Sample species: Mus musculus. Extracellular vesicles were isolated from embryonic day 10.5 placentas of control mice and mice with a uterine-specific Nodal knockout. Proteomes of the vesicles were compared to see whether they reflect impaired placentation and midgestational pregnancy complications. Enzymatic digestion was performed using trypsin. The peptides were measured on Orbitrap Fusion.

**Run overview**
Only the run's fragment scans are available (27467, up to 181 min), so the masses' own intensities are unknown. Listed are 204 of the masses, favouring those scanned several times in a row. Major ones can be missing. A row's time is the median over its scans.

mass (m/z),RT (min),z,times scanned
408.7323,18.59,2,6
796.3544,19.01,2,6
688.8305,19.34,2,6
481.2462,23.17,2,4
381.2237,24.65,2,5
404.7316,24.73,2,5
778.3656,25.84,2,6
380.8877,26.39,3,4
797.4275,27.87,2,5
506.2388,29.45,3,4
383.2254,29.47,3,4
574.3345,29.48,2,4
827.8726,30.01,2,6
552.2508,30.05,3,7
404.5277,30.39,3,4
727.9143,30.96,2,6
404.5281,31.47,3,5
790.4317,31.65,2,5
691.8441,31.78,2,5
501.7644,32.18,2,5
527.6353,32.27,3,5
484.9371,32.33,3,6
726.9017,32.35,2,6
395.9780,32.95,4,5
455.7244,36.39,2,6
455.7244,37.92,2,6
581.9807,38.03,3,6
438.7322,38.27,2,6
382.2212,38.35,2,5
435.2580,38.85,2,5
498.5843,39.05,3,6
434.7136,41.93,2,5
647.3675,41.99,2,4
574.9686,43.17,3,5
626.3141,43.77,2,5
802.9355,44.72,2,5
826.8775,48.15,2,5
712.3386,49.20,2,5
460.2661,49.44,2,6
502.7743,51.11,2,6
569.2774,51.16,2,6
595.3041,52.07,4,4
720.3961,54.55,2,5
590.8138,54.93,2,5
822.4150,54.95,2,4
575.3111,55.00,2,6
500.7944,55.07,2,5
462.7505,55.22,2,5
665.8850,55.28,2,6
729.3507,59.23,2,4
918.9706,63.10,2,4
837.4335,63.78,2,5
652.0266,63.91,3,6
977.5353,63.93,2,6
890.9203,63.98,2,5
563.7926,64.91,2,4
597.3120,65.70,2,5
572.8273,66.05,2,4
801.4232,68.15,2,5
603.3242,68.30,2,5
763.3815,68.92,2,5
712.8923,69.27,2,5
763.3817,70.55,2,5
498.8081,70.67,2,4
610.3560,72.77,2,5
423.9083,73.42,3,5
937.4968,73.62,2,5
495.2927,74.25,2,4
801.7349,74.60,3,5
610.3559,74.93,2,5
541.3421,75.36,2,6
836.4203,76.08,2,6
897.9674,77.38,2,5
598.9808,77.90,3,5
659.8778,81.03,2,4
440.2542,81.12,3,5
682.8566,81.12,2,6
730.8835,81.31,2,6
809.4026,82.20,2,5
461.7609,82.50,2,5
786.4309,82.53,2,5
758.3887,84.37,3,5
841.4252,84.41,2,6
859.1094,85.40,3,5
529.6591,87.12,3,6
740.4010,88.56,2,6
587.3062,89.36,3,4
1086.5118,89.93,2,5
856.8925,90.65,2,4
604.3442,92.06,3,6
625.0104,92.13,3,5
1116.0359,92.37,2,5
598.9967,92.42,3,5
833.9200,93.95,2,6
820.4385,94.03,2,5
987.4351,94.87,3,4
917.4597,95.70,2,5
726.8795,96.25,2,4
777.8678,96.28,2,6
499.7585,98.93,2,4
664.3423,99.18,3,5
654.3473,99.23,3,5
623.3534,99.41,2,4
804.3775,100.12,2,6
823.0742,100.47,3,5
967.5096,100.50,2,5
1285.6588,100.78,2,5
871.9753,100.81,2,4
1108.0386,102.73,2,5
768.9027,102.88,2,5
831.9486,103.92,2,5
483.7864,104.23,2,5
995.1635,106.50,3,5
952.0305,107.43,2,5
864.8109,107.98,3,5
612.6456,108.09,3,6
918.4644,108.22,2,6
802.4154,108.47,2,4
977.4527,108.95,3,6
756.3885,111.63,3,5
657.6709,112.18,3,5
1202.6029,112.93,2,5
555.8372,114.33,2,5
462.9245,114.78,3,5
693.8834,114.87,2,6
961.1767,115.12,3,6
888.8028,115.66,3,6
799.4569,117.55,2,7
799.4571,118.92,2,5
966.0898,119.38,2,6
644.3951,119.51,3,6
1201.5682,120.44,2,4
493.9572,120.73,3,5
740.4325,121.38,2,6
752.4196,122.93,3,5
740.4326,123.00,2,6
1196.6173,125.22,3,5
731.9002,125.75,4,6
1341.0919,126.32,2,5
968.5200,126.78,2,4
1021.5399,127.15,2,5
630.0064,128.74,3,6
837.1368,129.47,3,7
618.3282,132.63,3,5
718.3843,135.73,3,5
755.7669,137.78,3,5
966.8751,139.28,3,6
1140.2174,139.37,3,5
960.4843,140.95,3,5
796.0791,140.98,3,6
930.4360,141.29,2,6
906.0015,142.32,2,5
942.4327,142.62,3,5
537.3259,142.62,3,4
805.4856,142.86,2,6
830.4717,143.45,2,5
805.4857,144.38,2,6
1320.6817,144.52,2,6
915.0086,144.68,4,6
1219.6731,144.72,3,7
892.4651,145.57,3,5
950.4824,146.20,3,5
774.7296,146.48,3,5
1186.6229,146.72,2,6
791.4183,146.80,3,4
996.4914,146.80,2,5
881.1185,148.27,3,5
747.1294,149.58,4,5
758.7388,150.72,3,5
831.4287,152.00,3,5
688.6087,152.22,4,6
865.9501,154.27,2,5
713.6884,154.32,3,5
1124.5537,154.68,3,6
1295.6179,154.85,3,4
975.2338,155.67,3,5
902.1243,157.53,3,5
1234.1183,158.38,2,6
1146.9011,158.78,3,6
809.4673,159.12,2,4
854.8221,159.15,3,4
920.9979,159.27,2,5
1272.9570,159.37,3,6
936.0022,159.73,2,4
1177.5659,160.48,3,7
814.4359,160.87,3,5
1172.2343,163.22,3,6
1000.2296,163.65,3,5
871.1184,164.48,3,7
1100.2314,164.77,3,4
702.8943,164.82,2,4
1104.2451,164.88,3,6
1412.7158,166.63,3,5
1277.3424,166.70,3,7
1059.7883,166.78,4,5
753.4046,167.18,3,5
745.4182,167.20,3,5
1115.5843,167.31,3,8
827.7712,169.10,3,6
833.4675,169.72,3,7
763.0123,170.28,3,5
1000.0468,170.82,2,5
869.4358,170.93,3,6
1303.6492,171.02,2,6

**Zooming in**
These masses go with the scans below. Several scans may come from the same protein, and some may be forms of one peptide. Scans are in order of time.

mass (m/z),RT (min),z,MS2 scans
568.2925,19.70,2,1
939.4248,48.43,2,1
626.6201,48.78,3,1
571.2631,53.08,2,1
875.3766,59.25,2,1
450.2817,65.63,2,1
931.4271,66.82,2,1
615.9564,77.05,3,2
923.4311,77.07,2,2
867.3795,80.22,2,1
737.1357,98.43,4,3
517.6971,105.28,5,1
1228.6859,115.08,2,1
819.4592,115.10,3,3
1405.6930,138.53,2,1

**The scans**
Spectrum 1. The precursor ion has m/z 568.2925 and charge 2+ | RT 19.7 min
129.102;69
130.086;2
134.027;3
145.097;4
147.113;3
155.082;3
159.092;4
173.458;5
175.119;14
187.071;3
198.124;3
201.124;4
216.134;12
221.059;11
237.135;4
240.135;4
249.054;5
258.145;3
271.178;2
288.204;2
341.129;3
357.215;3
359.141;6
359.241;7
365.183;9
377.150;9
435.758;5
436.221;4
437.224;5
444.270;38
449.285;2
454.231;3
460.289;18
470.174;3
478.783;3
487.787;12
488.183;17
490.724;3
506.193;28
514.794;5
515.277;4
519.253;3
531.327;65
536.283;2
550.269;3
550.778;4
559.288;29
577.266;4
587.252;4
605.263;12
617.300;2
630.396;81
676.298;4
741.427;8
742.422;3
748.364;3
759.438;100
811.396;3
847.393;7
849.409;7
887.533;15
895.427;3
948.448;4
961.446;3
Rank 1: C[+58.0055]SKEVATAIR
Probability: 90%
Source protein: Small ribosomal subunit protein uS5 (Rps2, P25444)
Annotated peaks:
175.119	y1
288.204	y2
359.241	y3
460.289	y4
531.327	y5
630.396	y6
759.438	y7
887.533	y8
444.270	y8²⁺
487.787	y9²⁺
249.054	b2
377.150	b3
506.193	b4
605.263	b5
676.298	b6
271.178	y2-NH3
741.427	y7-H2O
435.758	y8-NH3²⁺
478.783	y9-H2O²⁺
359.141	b3-H2O
488.183	b4-H2O
587.252	b5-H2O
134.027	a1
221.059	a2
577.266	a5
559.288	precursor-H2O²⁺
198.124	internal SK-H2O
216.134	internal SK
240.135	internal KE-H2O
258.145	internal KE
357.215	internal KEV
742.422	y7-H2O iso1

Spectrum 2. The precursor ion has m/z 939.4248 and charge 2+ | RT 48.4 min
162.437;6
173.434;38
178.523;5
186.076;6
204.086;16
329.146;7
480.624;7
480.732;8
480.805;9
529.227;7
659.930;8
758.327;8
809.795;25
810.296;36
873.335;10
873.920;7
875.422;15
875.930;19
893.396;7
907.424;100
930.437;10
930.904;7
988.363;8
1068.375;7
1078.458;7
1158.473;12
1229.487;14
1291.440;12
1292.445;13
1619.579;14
Rank 1: KLLM[+15.9949]M[+15.9949]AGIDDC[+58.0055]YTSAR
Probability: 90%
Source protein: Small ribosomal subunit protein uS5 (Rps2, P25444)
Annotated peaks:
758.327	y6
873.335	y7
988.363	y8
1158.473	y10
1229.487	y11
810.296	y14-NH3²⁺
907.424	precursor-CH4SO²⁺
930.437	precursor-H2O²⁺
930.904	precursor-NH3²⁺

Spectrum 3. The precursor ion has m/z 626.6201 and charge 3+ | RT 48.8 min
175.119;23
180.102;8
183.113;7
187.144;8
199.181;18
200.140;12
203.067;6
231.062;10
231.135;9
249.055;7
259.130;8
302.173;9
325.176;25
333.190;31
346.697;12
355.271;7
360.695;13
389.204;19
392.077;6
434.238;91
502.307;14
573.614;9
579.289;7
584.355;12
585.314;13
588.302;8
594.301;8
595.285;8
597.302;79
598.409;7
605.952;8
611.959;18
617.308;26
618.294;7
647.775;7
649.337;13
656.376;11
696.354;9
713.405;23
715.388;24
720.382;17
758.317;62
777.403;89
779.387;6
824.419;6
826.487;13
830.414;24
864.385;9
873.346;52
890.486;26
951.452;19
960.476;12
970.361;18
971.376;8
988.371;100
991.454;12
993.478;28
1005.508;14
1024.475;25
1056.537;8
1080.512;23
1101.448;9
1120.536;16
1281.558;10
Same neutral mass as scan 2, in a different charge state and at about the same time. The peaks in common include scan 2's y6, y7 and y8.
Rank 1: KLLM[+15.9949]M[+15.9949]AGIDDC[+58.0055]YTSAR
Probability: 90%
Source protein: Small ribosomal subunit protein uS5 (Rps2, P25444)
Annotated peaks:
175.119	y1
333.190	y3
434.238	y4
597.302	y5
758.317	y6
873.346	y7
988.371	y8
1101.448	y9
355.271	b3
502.307	b4
649.337	b5
325.176	b5²⁺
720.382	b6
360.695	b6²⁺
777.403	b7
389.204	b7²⁺
890.486	b8
1005.508	b9
1120.536	b10
1281.558	b11
579.289	y5-H2O
970.361	y8-H2O
656.376	b6-CH4SO
713.405	b7-CH4SO
826.487	b8-CH4SO
1056.537	b10-CH4SO
203.067	internal DD-CO
231.062	internal DD
392.077	internal DDC[+58.0055]
971.376	y8-H2O iso1

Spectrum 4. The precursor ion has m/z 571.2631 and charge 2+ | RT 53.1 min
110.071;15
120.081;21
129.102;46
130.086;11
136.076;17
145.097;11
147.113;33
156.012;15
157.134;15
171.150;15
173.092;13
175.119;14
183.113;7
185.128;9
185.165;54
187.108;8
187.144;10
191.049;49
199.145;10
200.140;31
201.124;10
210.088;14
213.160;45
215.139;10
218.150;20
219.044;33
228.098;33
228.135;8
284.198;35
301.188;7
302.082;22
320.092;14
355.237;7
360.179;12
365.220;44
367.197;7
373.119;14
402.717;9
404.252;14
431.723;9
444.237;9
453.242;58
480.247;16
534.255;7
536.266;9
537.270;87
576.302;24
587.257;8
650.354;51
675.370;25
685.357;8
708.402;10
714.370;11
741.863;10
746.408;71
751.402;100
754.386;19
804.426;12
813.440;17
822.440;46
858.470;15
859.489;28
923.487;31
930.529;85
Rank 1: GC[+58.0055]TATLGN[+0.9840]FAK
Probability: 90%
Source protein: Small ribosomal subunit protein uS5 (Rps2, P25444)
Annotated peaks:
147.113	y1
218.150	y2
365.220	y3
480.247	y4
537.270	y5
650.354	y6
751.402	y7
822.440	y8
923.487	y9
219.044	b2
320.092	b3
129.102	y1-H2O
130.086	y1-NH3
200.140	y2-H2O
201.124	y2-NH3
367.197	y7-H2O²⁺
804.426	y8-H2O
402.717	y8-H2O²⁺
453.242	y9-H2O²⁺
302.082	b3-H2O
373.119	b4-H2O
587.257	b6-H2O
191.049	a2
145.097	internal TA-CO
173.092	internal TA
187.144	internal TL-CO
215.139	internal TL
120.081	imm. F

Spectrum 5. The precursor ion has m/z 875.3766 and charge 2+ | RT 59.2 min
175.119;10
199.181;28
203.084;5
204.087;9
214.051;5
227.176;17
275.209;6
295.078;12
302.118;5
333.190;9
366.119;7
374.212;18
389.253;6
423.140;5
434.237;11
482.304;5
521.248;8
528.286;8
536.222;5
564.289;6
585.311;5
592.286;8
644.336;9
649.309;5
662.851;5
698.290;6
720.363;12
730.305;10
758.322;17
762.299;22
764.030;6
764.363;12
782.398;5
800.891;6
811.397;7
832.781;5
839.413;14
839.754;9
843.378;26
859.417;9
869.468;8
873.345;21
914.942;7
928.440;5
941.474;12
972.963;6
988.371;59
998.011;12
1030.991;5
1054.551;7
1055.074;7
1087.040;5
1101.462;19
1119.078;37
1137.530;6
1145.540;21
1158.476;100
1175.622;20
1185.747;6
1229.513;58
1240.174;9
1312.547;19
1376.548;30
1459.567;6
Against scan 2, this peptide measures about 128.10 Da lighter. Recurring here: that scan's y6, y7, y8, y10 and y11.
Rank 1: LLM[+15.9949]M[+15.9949]AGIDDC[+58.0055]YTSAR
Probability: 90%
Source protein: Small ribosomal subunit protein uS5 (Rps2, P25444)
Annotated peaks:
175.119	y1
333.190	y3
434.237	y4
758.322	y6
873.345	y7
988.371	y8
1101.462	y9
1158.476	y10
1229.513	y11
1376.548	y12
762.299	y13²⁺
227.176	b2
374.212	b3
521.248	b4
592.286	b5
649.309	b6
1312.547	y12-CH4SO
730.305	y13-CH4SO²⁺
528.286	b5-CH4SO
585.311	b6-CH4SO
859.417	b8-H2O
928.440	b9-CH4SO
199.181	a2
564.289	a5
843.378	precursor-CH4SO²⁺
295.078	internal M[+15.9949]M[+15.9949]
366.119	internal M[+15.9949]M[+15.9949]A
423.140	internal M[+15.9949]M[+15.9949]AG

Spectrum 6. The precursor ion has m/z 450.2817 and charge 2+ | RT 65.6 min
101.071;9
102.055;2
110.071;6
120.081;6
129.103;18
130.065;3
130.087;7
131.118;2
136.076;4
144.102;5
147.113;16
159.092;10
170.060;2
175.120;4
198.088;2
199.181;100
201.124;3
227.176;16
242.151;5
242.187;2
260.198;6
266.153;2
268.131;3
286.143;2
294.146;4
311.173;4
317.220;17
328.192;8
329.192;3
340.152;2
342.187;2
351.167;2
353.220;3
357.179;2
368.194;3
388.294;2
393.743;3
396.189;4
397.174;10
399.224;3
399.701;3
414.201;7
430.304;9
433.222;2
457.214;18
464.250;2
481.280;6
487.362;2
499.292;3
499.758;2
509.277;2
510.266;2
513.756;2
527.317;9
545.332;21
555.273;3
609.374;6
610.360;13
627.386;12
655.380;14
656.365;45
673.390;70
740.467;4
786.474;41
Rank 1: LLLDGQLK
Probability: 55%
Also possible: ILVAQDIK (10%); anything else (35%)
Annotated peaks, assuming the first:
147.113	y1
260.198	y2
673.390	y6
786.474	y7
393.743	y7²⁺
227.176	b2
129.103	y1-H2O
130.087	y1-NH3
242.187	y2-H2O
655.380	y6-H2O
656.365	y6-NH3
328.192	y6-H2O²⁺
199.181	a2
242.151	internal QL
286.143	internal LDG
399.224	internal LLDG
414.201	internal LDGQ
101.071	imm. Q

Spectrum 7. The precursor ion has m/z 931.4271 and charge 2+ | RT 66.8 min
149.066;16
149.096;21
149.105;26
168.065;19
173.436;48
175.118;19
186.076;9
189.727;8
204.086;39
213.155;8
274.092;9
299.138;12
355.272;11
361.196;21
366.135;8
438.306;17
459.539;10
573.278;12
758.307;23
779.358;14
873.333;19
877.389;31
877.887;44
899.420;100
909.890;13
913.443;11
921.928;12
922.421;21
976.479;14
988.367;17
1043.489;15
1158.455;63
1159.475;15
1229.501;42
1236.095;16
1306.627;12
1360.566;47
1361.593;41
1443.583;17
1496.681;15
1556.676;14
Compared with scan 2, the neutral mass is about 16.00 Da lighter. Recurring here: scan 2's y7, y8, y10 and y11.
Rank 1: KLLM[+15.9949]MAGIDDC[+58.0055]YTSAR
Probability: 80%
Also possible: KLLMM[+15.9949]AGIDDC[+58.0055]YTSAR (5%)
Source protein: Small ribosomal subunit protein uS5 (Rps2, P25444)
Annotated peaks, assuming the first:
175.118	y1
758.307	y6
873.333	y7
988.367	y8
1158.455	y10
1229.501	y11
1360.566	y12
355.272	b3
1443.583	y13-CH4SO
1556.676	y14-CH4SO
438.306	b4-CH4SO
899.420	precursor-CH4SO²⁺
922.421	precursor-H2O²⁺
1159.475	y10 iso1

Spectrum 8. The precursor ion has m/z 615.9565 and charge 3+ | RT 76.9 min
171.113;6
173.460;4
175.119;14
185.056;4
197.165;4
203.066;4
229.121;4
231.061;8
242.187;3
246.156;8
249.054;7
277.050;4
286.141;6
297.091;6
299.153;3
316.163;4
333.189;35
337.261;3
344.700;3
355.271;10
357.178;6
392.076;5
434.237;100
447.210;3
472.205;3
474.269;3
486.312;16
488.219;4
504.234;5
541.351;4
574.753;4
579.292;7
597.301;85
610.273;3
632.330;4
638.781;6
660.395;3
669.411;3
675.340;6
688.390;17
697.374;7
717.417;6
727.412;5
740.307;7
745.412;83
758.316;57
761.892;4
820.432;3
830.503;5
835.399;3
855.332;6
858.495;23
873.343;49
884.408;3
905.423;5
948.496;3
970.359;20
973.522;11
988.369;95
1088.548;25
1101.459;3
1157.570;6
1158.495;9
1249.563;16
Relative to scan 2, the neutral mass is about 31.99 Da lighter. Shared peaks include that scan's y6, y7 and y8.
Rank 1: KLLMMAGIDDC[+58.0055]YTSAR
Probability: 90%
Source protein: Small ribosomal subunit protein uS5 (Rps2, P25444)
Annotated peaks:
175.119	y1
246.156	y2
333.189	y3
434.237	y4
597.301	y5
299.153	y5²⁺
758.316	y6
873.343	y7
988.369	y8
1101.459	y9
242.187	b2
355.271	b3
486.312	b4
688.390	b6
344.700	b6²⁺
745.412	b7
858.495	b8
973.522	b9
1088.548	b10
1249.563	b11
316.163	y3-NH3
579.292	y5-H2O
740.307	y6-H2O
855.332	y7-H2O
970.359	y8-H2O
337.261	b3-H2O
660.395	a6
717.417	a7
830.503	a8
171.113	internal GI
203.066	internal DD-CO
229.121	internal ID
231.061	internal DD
249.054	internal DC[+58.0055]-CO
277.050	internal DC[+58.0055]
286.141	internal GID
357.178	internal AGID
392.076	internal DDC[+58.0055]
447.210	internal LMMA

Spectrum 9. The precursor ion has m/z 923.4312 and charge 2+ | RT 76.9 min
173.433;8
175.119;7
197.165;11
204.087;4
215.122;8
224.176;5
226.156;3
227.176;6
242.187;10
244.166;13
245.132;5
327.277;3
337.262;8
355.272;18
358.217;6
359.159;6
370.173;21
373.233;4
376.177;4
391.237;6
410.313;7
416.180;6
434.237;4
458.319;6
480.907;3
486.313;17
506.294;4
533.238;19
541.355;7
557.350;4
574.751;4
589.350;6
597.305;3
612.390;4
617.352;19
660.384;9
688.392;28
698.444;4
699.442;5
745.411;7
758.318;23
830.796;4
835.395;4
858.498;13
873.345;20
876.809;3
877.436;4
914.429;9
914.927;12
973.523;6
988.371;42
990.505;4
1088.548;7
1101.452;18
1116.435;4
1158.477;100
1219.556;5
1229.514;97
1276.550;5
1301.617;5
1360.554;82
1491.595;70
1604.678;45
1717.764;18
Same neutral mass as scan 8, in a different charge state and at about the same time. The peaks in common include that scan's b10, y1, y4, y5, y6, y7, y8 and y9.
Rank 1: KLLMMAGIDDC[+58.0055]YTSAR
Probability: 90%
Source protein: Small ribosomal subunit protein uS5 (Rps2, P25444)
Annotated peaks:
175.119	y1
434.237	y4
597.305	y5
758.318	y6
873.345	y7
988.371	y8
1101.452	y9
1158.477	y10
1229.514	y11
1360.554	y12
1491.595	y13
1604.678	y14
1717.764	y15
242.187	b2
355.272	b3
486.313	b4
617.352	b5
688.392	b6
745.411	b7
858.498	b8
973.523	b9
1088.548	b10
224.176	b2-H2O
337.262	b3-H2O
327.277	a3
458.319	a4
589.350	a5
914.429	precursor-H2O²⁺
914.927	precursor-NH3²⁺
227.176	internal LL
245.132	internal LM
358.217	internal LLM
376.177	internal LMM

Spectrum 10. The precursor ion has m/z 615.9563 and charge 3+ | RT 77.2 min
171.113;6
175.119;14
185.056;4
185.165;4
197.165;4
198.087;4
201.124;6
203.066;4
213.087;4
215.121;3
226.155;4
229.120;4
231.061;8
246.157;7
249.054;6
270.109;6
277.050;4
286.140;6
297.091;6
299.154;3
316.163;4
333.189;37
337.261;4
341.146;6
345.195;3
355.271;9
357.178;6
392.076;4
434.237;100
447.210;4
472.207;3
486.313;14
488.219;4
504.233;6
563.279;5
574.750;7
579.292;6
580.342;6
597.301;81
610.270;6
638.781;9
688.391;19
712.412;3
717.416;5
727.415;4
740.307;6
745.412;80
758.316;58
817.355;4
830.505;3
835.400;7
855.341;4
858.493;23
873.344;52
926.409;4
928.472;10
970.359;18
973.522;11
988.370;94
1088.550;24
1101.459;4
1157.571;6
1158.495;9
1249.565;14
The same precursor as scan 8 and at about the same time. Recurring here: scan 8's y3, y4, y5, y5²⁺, y6, y7, y8 and y9.
Rank 1: KLLMMAGIDDC[+58.0055]YTSAR
Probability: 90%
Source protein: Small ribosomal subunit protein uS5 (Rps2, P25444)
Annotated peaks:
175.119	y1
246.157	y2
333.189	y3
434.237	y4
597.301	y5
299.154	y5²⁺
758.316	y6
873.344	y7
988.370	y8
1101.459	y9
355.271	b3
486.313	b4
688.391	b6
745.412	b7
858.493	b8
973.522	b9
1088.550	b10
1249.565	b11
316.163	y3-NH3
579.292	y5-H2O
740.307	y6-H2O
970.359	y8-H2O
337.261	b3-H2O
717.416	a7
830.505	a8
171.113	internal GI
201.124	internal ID-CO
203.066	internal DD-CO
229.120	internal ID
231.061	internal DD
249.054	internal DC[+58.0055]-CO
277.050	internal DC[+58.0055]
286.140	internal GID
357.178	internal AGID
392.076	internal DDC[+58.0055]
447.210	internal LMMA

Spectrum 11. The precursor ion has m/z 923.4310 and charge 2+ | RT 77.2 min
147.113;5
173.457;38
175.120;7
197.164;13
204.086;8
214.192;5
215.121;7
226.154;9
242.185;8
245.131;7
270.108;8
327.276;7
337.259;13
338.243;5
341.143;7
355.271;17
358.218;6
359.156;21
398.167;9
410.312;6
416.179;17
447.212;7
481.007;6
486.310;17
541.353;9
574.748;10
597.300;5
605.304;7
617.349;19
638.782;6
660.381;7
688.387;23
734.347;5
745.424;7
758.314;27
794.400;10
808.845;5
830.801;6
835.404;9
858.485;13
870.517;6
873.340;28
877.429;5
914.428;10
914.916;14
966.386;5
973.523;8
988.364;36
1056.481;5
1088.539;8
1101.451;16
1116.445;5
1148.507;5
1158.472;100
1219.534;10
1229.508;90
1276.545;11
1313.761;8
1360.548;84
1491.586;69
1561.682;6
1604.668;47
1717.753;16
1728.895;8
Same neutral mass as scan 8, at another charge and at about the same time. Shared peaks include that scan's b9, b10, y1, y5, y6, y7, y8 and y9.
Rank 1: KLLMMAGIDDC[+58.0055]YTSAR
Probability: 90%
Source protein: Small ribosomal subunit protein uS5 (Rps2, P25444)
Annotated peaks:
175.120	y1
597.300	y5
758.314	y6
873.340	y7
988.364	y8
1101.451	y9
1158.472	y10
1229.508	y11
1360.548	y12
1491.586	y13
1604.668	y14
1717.753	y15
242.185	b2
355.271	b3
486.310	b4
617.349	b5
688.387	b6
858.485	b8
973.523	b9
1088.539	b10
337.259	b3-H2O
338.243	b3-NH3
214.192	a2
327.276	a3
914.428	precursor-H2O²⁺
914.916	precursor-NH3²⁺
245.131	internal LM
358.218	internal LLM
447.212	internal LMMA

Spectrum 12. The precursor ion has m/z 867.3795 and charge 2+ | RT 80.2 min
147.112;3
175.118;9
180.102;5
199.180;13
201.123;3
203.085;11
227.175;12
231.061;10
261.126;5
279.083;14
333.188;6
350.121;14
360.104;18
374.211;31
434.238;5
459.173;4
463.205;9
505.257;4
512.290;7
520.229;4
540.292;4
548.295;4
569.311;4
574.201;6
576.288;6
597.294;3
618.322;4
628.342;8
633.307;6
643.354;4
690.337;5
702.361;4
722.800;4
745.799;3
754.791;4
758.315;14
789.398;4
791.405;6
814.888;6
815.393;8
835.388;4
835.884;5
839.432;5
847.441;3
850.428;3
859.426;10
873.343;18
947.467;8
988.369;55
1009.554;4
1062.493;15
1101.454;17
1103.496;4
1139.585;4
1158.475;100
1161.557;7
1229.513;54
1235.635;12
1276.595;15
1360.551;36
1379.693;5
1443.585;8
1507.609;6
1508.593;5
Against scan 5, this peptide measures about 15.99 Da lighter. Recurring here: scan 5's y3, y4, y6, y7, y8, y9, y10 and y11. Shifted by that mass: scan 5's b4 to 505.257, b5 to 576.288, b6 to 633.307, y12 to 1360.551.
Rank 1: LLM[+15.9949]MAGIDDC[+58.0055]YTSAR
Probability: 90%
Source protein: Small ribosomal subunit protein uS5 (Rps2, P25444)
Annotated peaks:
175.118	y1
333.188	y3
434.238	y4
597.294	y5
758.315	y6
873.343	y7
988.369	y8
1101.454	y9
1158.475	y10
1229.513	y11
1360.551	y12
227.175	b2
374.211	b3
505.257	b4
576.288	b5
633.307	b6
1443.585	y13-CH4SO
512.290	b5-CH4SO
569.311	b6-CH4SO
199.180	a2
548.295	a5
835.388	precursor-CH4SO²⁺
203.085	internal MA
231.061	internal DD
261.126	internal LM[+15.9949]
279.083	internal M[+15.9949]M
350.121	internal M[+15.9949]MA
463.205	internal LM[+15.9949]MA
835.884	precursor-CH4SO²⁺ iso1

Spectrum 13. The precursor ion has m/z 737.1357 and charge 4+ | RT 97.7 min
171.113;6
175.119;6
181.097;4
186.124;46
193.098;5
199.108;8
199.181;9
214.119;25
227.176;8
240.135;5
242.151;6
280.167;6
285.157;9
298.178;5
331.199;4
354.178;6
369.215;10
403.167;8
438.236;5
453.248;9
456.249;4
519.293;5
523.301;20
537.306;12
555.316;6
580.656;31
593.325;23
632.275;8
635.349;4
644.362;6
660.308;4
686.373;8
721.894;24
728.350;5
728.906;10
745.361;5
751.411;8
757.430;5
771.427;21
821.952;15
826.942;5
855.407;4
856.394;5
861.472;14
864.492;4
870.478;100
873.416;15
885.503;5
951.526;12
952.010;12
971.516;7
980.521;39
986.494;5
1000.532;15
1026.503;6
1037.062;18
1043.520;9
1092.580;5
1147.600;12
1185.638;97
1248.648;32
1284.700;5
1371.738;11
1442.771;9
Rank 1: unidentified
A peptide near this m/z would explain some peaks: ILTFDQLALESPK, charge 2, m/z 737.91; its peaks: b2 227.176, y3 331.199, y6 644.362, y8 885.503, y9 1000.532, y10 1147.600, y11 1248.648

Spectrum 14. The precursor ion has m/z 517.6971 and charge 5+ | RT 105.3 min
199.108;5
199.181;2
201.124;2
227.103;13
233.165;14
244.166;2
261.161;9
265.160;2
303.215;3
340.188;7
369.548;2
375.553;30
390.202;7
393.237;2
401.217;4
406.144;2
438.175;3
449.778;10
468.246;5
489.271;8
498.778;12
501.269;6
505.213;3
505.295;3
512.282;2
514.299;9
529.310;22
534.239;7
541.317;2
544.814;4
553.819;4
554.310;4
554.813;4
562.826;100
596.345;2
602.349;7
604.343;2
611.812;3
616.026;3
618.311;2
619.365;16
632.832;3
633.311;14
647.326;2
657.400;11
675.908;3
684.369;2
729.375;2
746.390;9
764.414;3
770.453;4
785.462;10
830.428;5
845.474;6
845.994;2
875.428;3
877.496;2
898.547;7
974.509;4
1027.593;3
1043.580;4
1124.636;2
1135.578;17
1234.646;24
Rank 1: FLEVIKPFC[+58.0055]VILPEIQKPERK
Probability: 90%
Source protein: Protein transport protein Sec61 subunit alpha isoform 1 (Sec61a1, P61620)
Annotated peaks:
303.215	y2
529.310	y4
265.160	y4²⁺
657.400	y5
785.462	y6
393.237	y6²⁺
898.547	y7
449.778	y7²⁺
1027.593	y8
514.299	y8²⁺
1124.636	y9
562.826	y9²⁺
375.553	y9³⁺
619.365	y10²⁺
675.908	y11²⁺
261.161	b2
390.202	b3
489.271	b4
602.349	b5
1135.578	b9
1234.646	b10
512.282	y4-NH3
505.295	y8-H2O²⁺
553.819	y9-H2O²⁺
554.310	y9-NH3²⁺
233.165	a2
199.108	internal PE-CO
227.103	internal PE
340.188	internal LPE
406.144	internal PFC[+58.0055]
468.246	internal PEIQ
505.213	internal PFC[+58.0055]V
534.239	internal KPFC[+58.0055]
596.345	internal PEIQK
554.813	y9-NH3²⁺ iso1

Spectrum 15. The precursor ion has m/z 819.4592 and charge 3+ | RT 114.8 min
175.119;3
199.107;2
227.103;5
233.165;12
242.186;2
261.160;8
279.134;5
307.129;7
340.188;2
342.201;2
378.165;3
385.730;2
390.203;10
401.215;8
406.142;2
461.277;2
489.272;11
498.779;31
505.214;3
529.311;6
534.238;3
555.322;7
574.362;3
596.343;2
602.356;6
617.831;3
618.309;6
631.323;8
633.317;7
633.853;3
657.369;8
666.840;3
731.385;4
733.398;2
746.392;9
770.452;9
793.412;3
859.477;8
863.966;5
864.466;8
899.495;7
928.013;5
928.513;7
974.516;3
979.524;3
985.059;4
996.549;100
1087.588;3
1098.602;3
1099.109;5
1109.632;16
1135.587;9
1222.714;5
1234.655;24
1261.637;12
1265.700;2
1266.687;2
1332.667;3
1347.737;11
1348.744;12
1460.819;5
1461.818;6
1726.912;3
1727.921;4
Against scan 14, this peptide measures about 128.09 Da lighter. Recurring here: that scan's b2, b3, b4, b5, b9 and b10. Shifted by that mass: scan 14's y2 to 175.119 (y1 here), y4 to 401.215 (y3 here), y5 to 529.311 (y4 here), y6 to 657.369 (y5 here), y7 to 770.452 (y6 here).
Rank 1: FLEVIKPFC[+58.0055]VILPEIQKPER
Probability: 90%
Source protein: Protein transport protein Sec61 subunit alpha isoform 1 (Sec61a1, P61620)
Annotated peaks:
175.119	y1
401.215	y3
529.311	y4
657.369	y5
770.452	y6
385.730	y6²⁺
899.495	y7
996.549	y8
498.779	y8²⁺
1109.632	y9
555.322	y9²⁺
1222.714	y10
1726.912	y14
863.966	y14²⁺
928.013	y15²⁺
1098.602	y18²⁺
261.160	b2
390.203	b3
489.272	b4
602.356	b5
1135.587	b9
1234.655	b10
617.831	b10²⁺
1347.737	b11
1460.819	b12
979.524	y8-NH3
233.165	a2
461.277	a4
574.362	a5
199.107	internal PE-CO
227.103	internal PE
242.186	internal IK
340.188	internal LPE
342.201	internal LEV
406.142	internal PFC[+58.0055]
505.214	internal PFC[+58.0055]V
534.238	internal KPFC[+58.0055]
596.343	internal PEIQK
731.385	internal PFC[+58.0055]VIL
864.466	y14²⁺ iso1
928.513	y15²⁺ iso1
1099.109	y18²⁺ iso1
1348.744	b11 iso1
1461.818	b12 iso1
1727.921	y14 iso1

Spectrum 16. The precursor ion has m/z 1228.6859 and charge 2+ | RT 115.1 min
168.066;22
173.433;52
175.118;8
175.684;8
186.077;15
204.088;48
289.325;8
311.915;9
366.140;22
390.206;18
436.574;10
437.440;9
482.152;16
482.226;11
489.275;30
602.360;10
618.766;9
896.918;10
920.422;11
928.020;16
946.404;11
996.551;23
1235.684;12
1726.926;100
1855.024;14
The same neutral mass as scan 15, in a different charge state and at about the same time. The peaks in common include that scan's b3, b4, b5, y1, y8, y14 and y15²⁺.
Rank 1: FLEVIKPFC[+58.0055]VILPEIQKPER
Probability: 90%
Source protein: Protein transport protein Sec61 subunit alpha isoform 1 (Sec61a1, P61620)
Annotated peaks:
175.118	y1
996.551	y8
1726.926	y14
1855.024	y15
928.020	y15²⁺
390.206	b3
489.275	b4
602.360	b5

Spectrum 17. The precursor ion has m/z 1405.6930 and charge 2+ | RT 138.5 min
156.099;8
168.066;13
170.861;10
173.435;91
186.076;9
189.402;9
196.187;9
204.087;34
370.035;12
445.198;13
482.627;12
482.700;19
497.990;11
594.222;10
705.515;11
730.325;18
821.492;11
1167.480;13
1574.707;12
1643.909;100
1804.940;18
Rank 1: DGILSDEIYC[+58.0055]PPETAVLLGSYAVQAK
Probability: 60%
Also possible: anything else (40%)
Source protein: Ezrin (Ezr, P26040), if the peptide is right
Annotated peaks:
1643.909	y16
1804.940	y17
730.325	b7
1167.480	b10
445.198	internal LSDE

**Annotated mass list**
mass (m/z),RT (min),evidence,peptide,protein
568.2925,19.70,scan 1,C[+58.0055]SKEVATAIR,Rps2
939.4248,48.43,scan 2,KLLM[+15.9949]M[+15.9949]AGIDDC[+58.0055]YTSAR,Rps2
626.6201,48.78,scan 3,KLLM[+15.9949]M[+15.9949]AGIDDC[+58.0055]YTSAR,Rps2
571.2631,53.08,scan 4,GC[+58.0055]TATLGN[+0.9840]FAK,Rps2
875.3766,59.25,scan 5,LLM[+15.9949]M[+15.9949]AGIDDC[+58.0055]YTSAR,Rps2
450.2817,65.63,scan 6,LLLDGQLK (uncertain),-
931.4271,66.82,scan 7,KLLM[+15.9949]MAGIDDC[+58.0055]YTSAR (site uncertain),Rps2
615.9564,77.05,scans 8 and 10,KLLMMAGIDDC[+58.0055]YTSAR,Rps2
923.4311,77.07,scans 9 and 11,KLLMMAGIDDC[+58.0055]YTSAR,Rps2
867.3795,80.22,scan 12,LLM[+15.9949]MAGIDDC[+58.0055]YTSAR,Rps2
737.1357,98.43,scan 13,no label,-
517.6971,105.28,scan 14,FLEVIKPFC[+58.0055]VILPEIQKPERK,Sec61a1
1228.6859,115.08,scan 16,FLEVIKPFC[+58.0055]VILPEIQKPER,Sec61a1
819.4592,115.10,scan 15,FLEVIKPFC[+58.0055]VILPEIQKPER,Sec61a1
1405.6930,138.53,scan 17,DGILSDEIYC[+58.0055]PPETAVLLGSYAVQAK (uncertain),"Ezr, if the peptide is right"

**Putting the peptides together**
- Scans 1, 2, 3, 4, 5, 7, 8, 9, 10, 11 and 12: 4 peptides of Small ribosomal subunit protein uS5 (Rps2, P25444). These scans cover residues 143-152 and 212-238 of its 293 residues.
- Scans 14, 15 and 16: 2 peptides of Protein transport protein Sec61 subunit alpha isoform 1 (Sec61a1, P61620). These scans cover residues 5-25 of its 476 residues.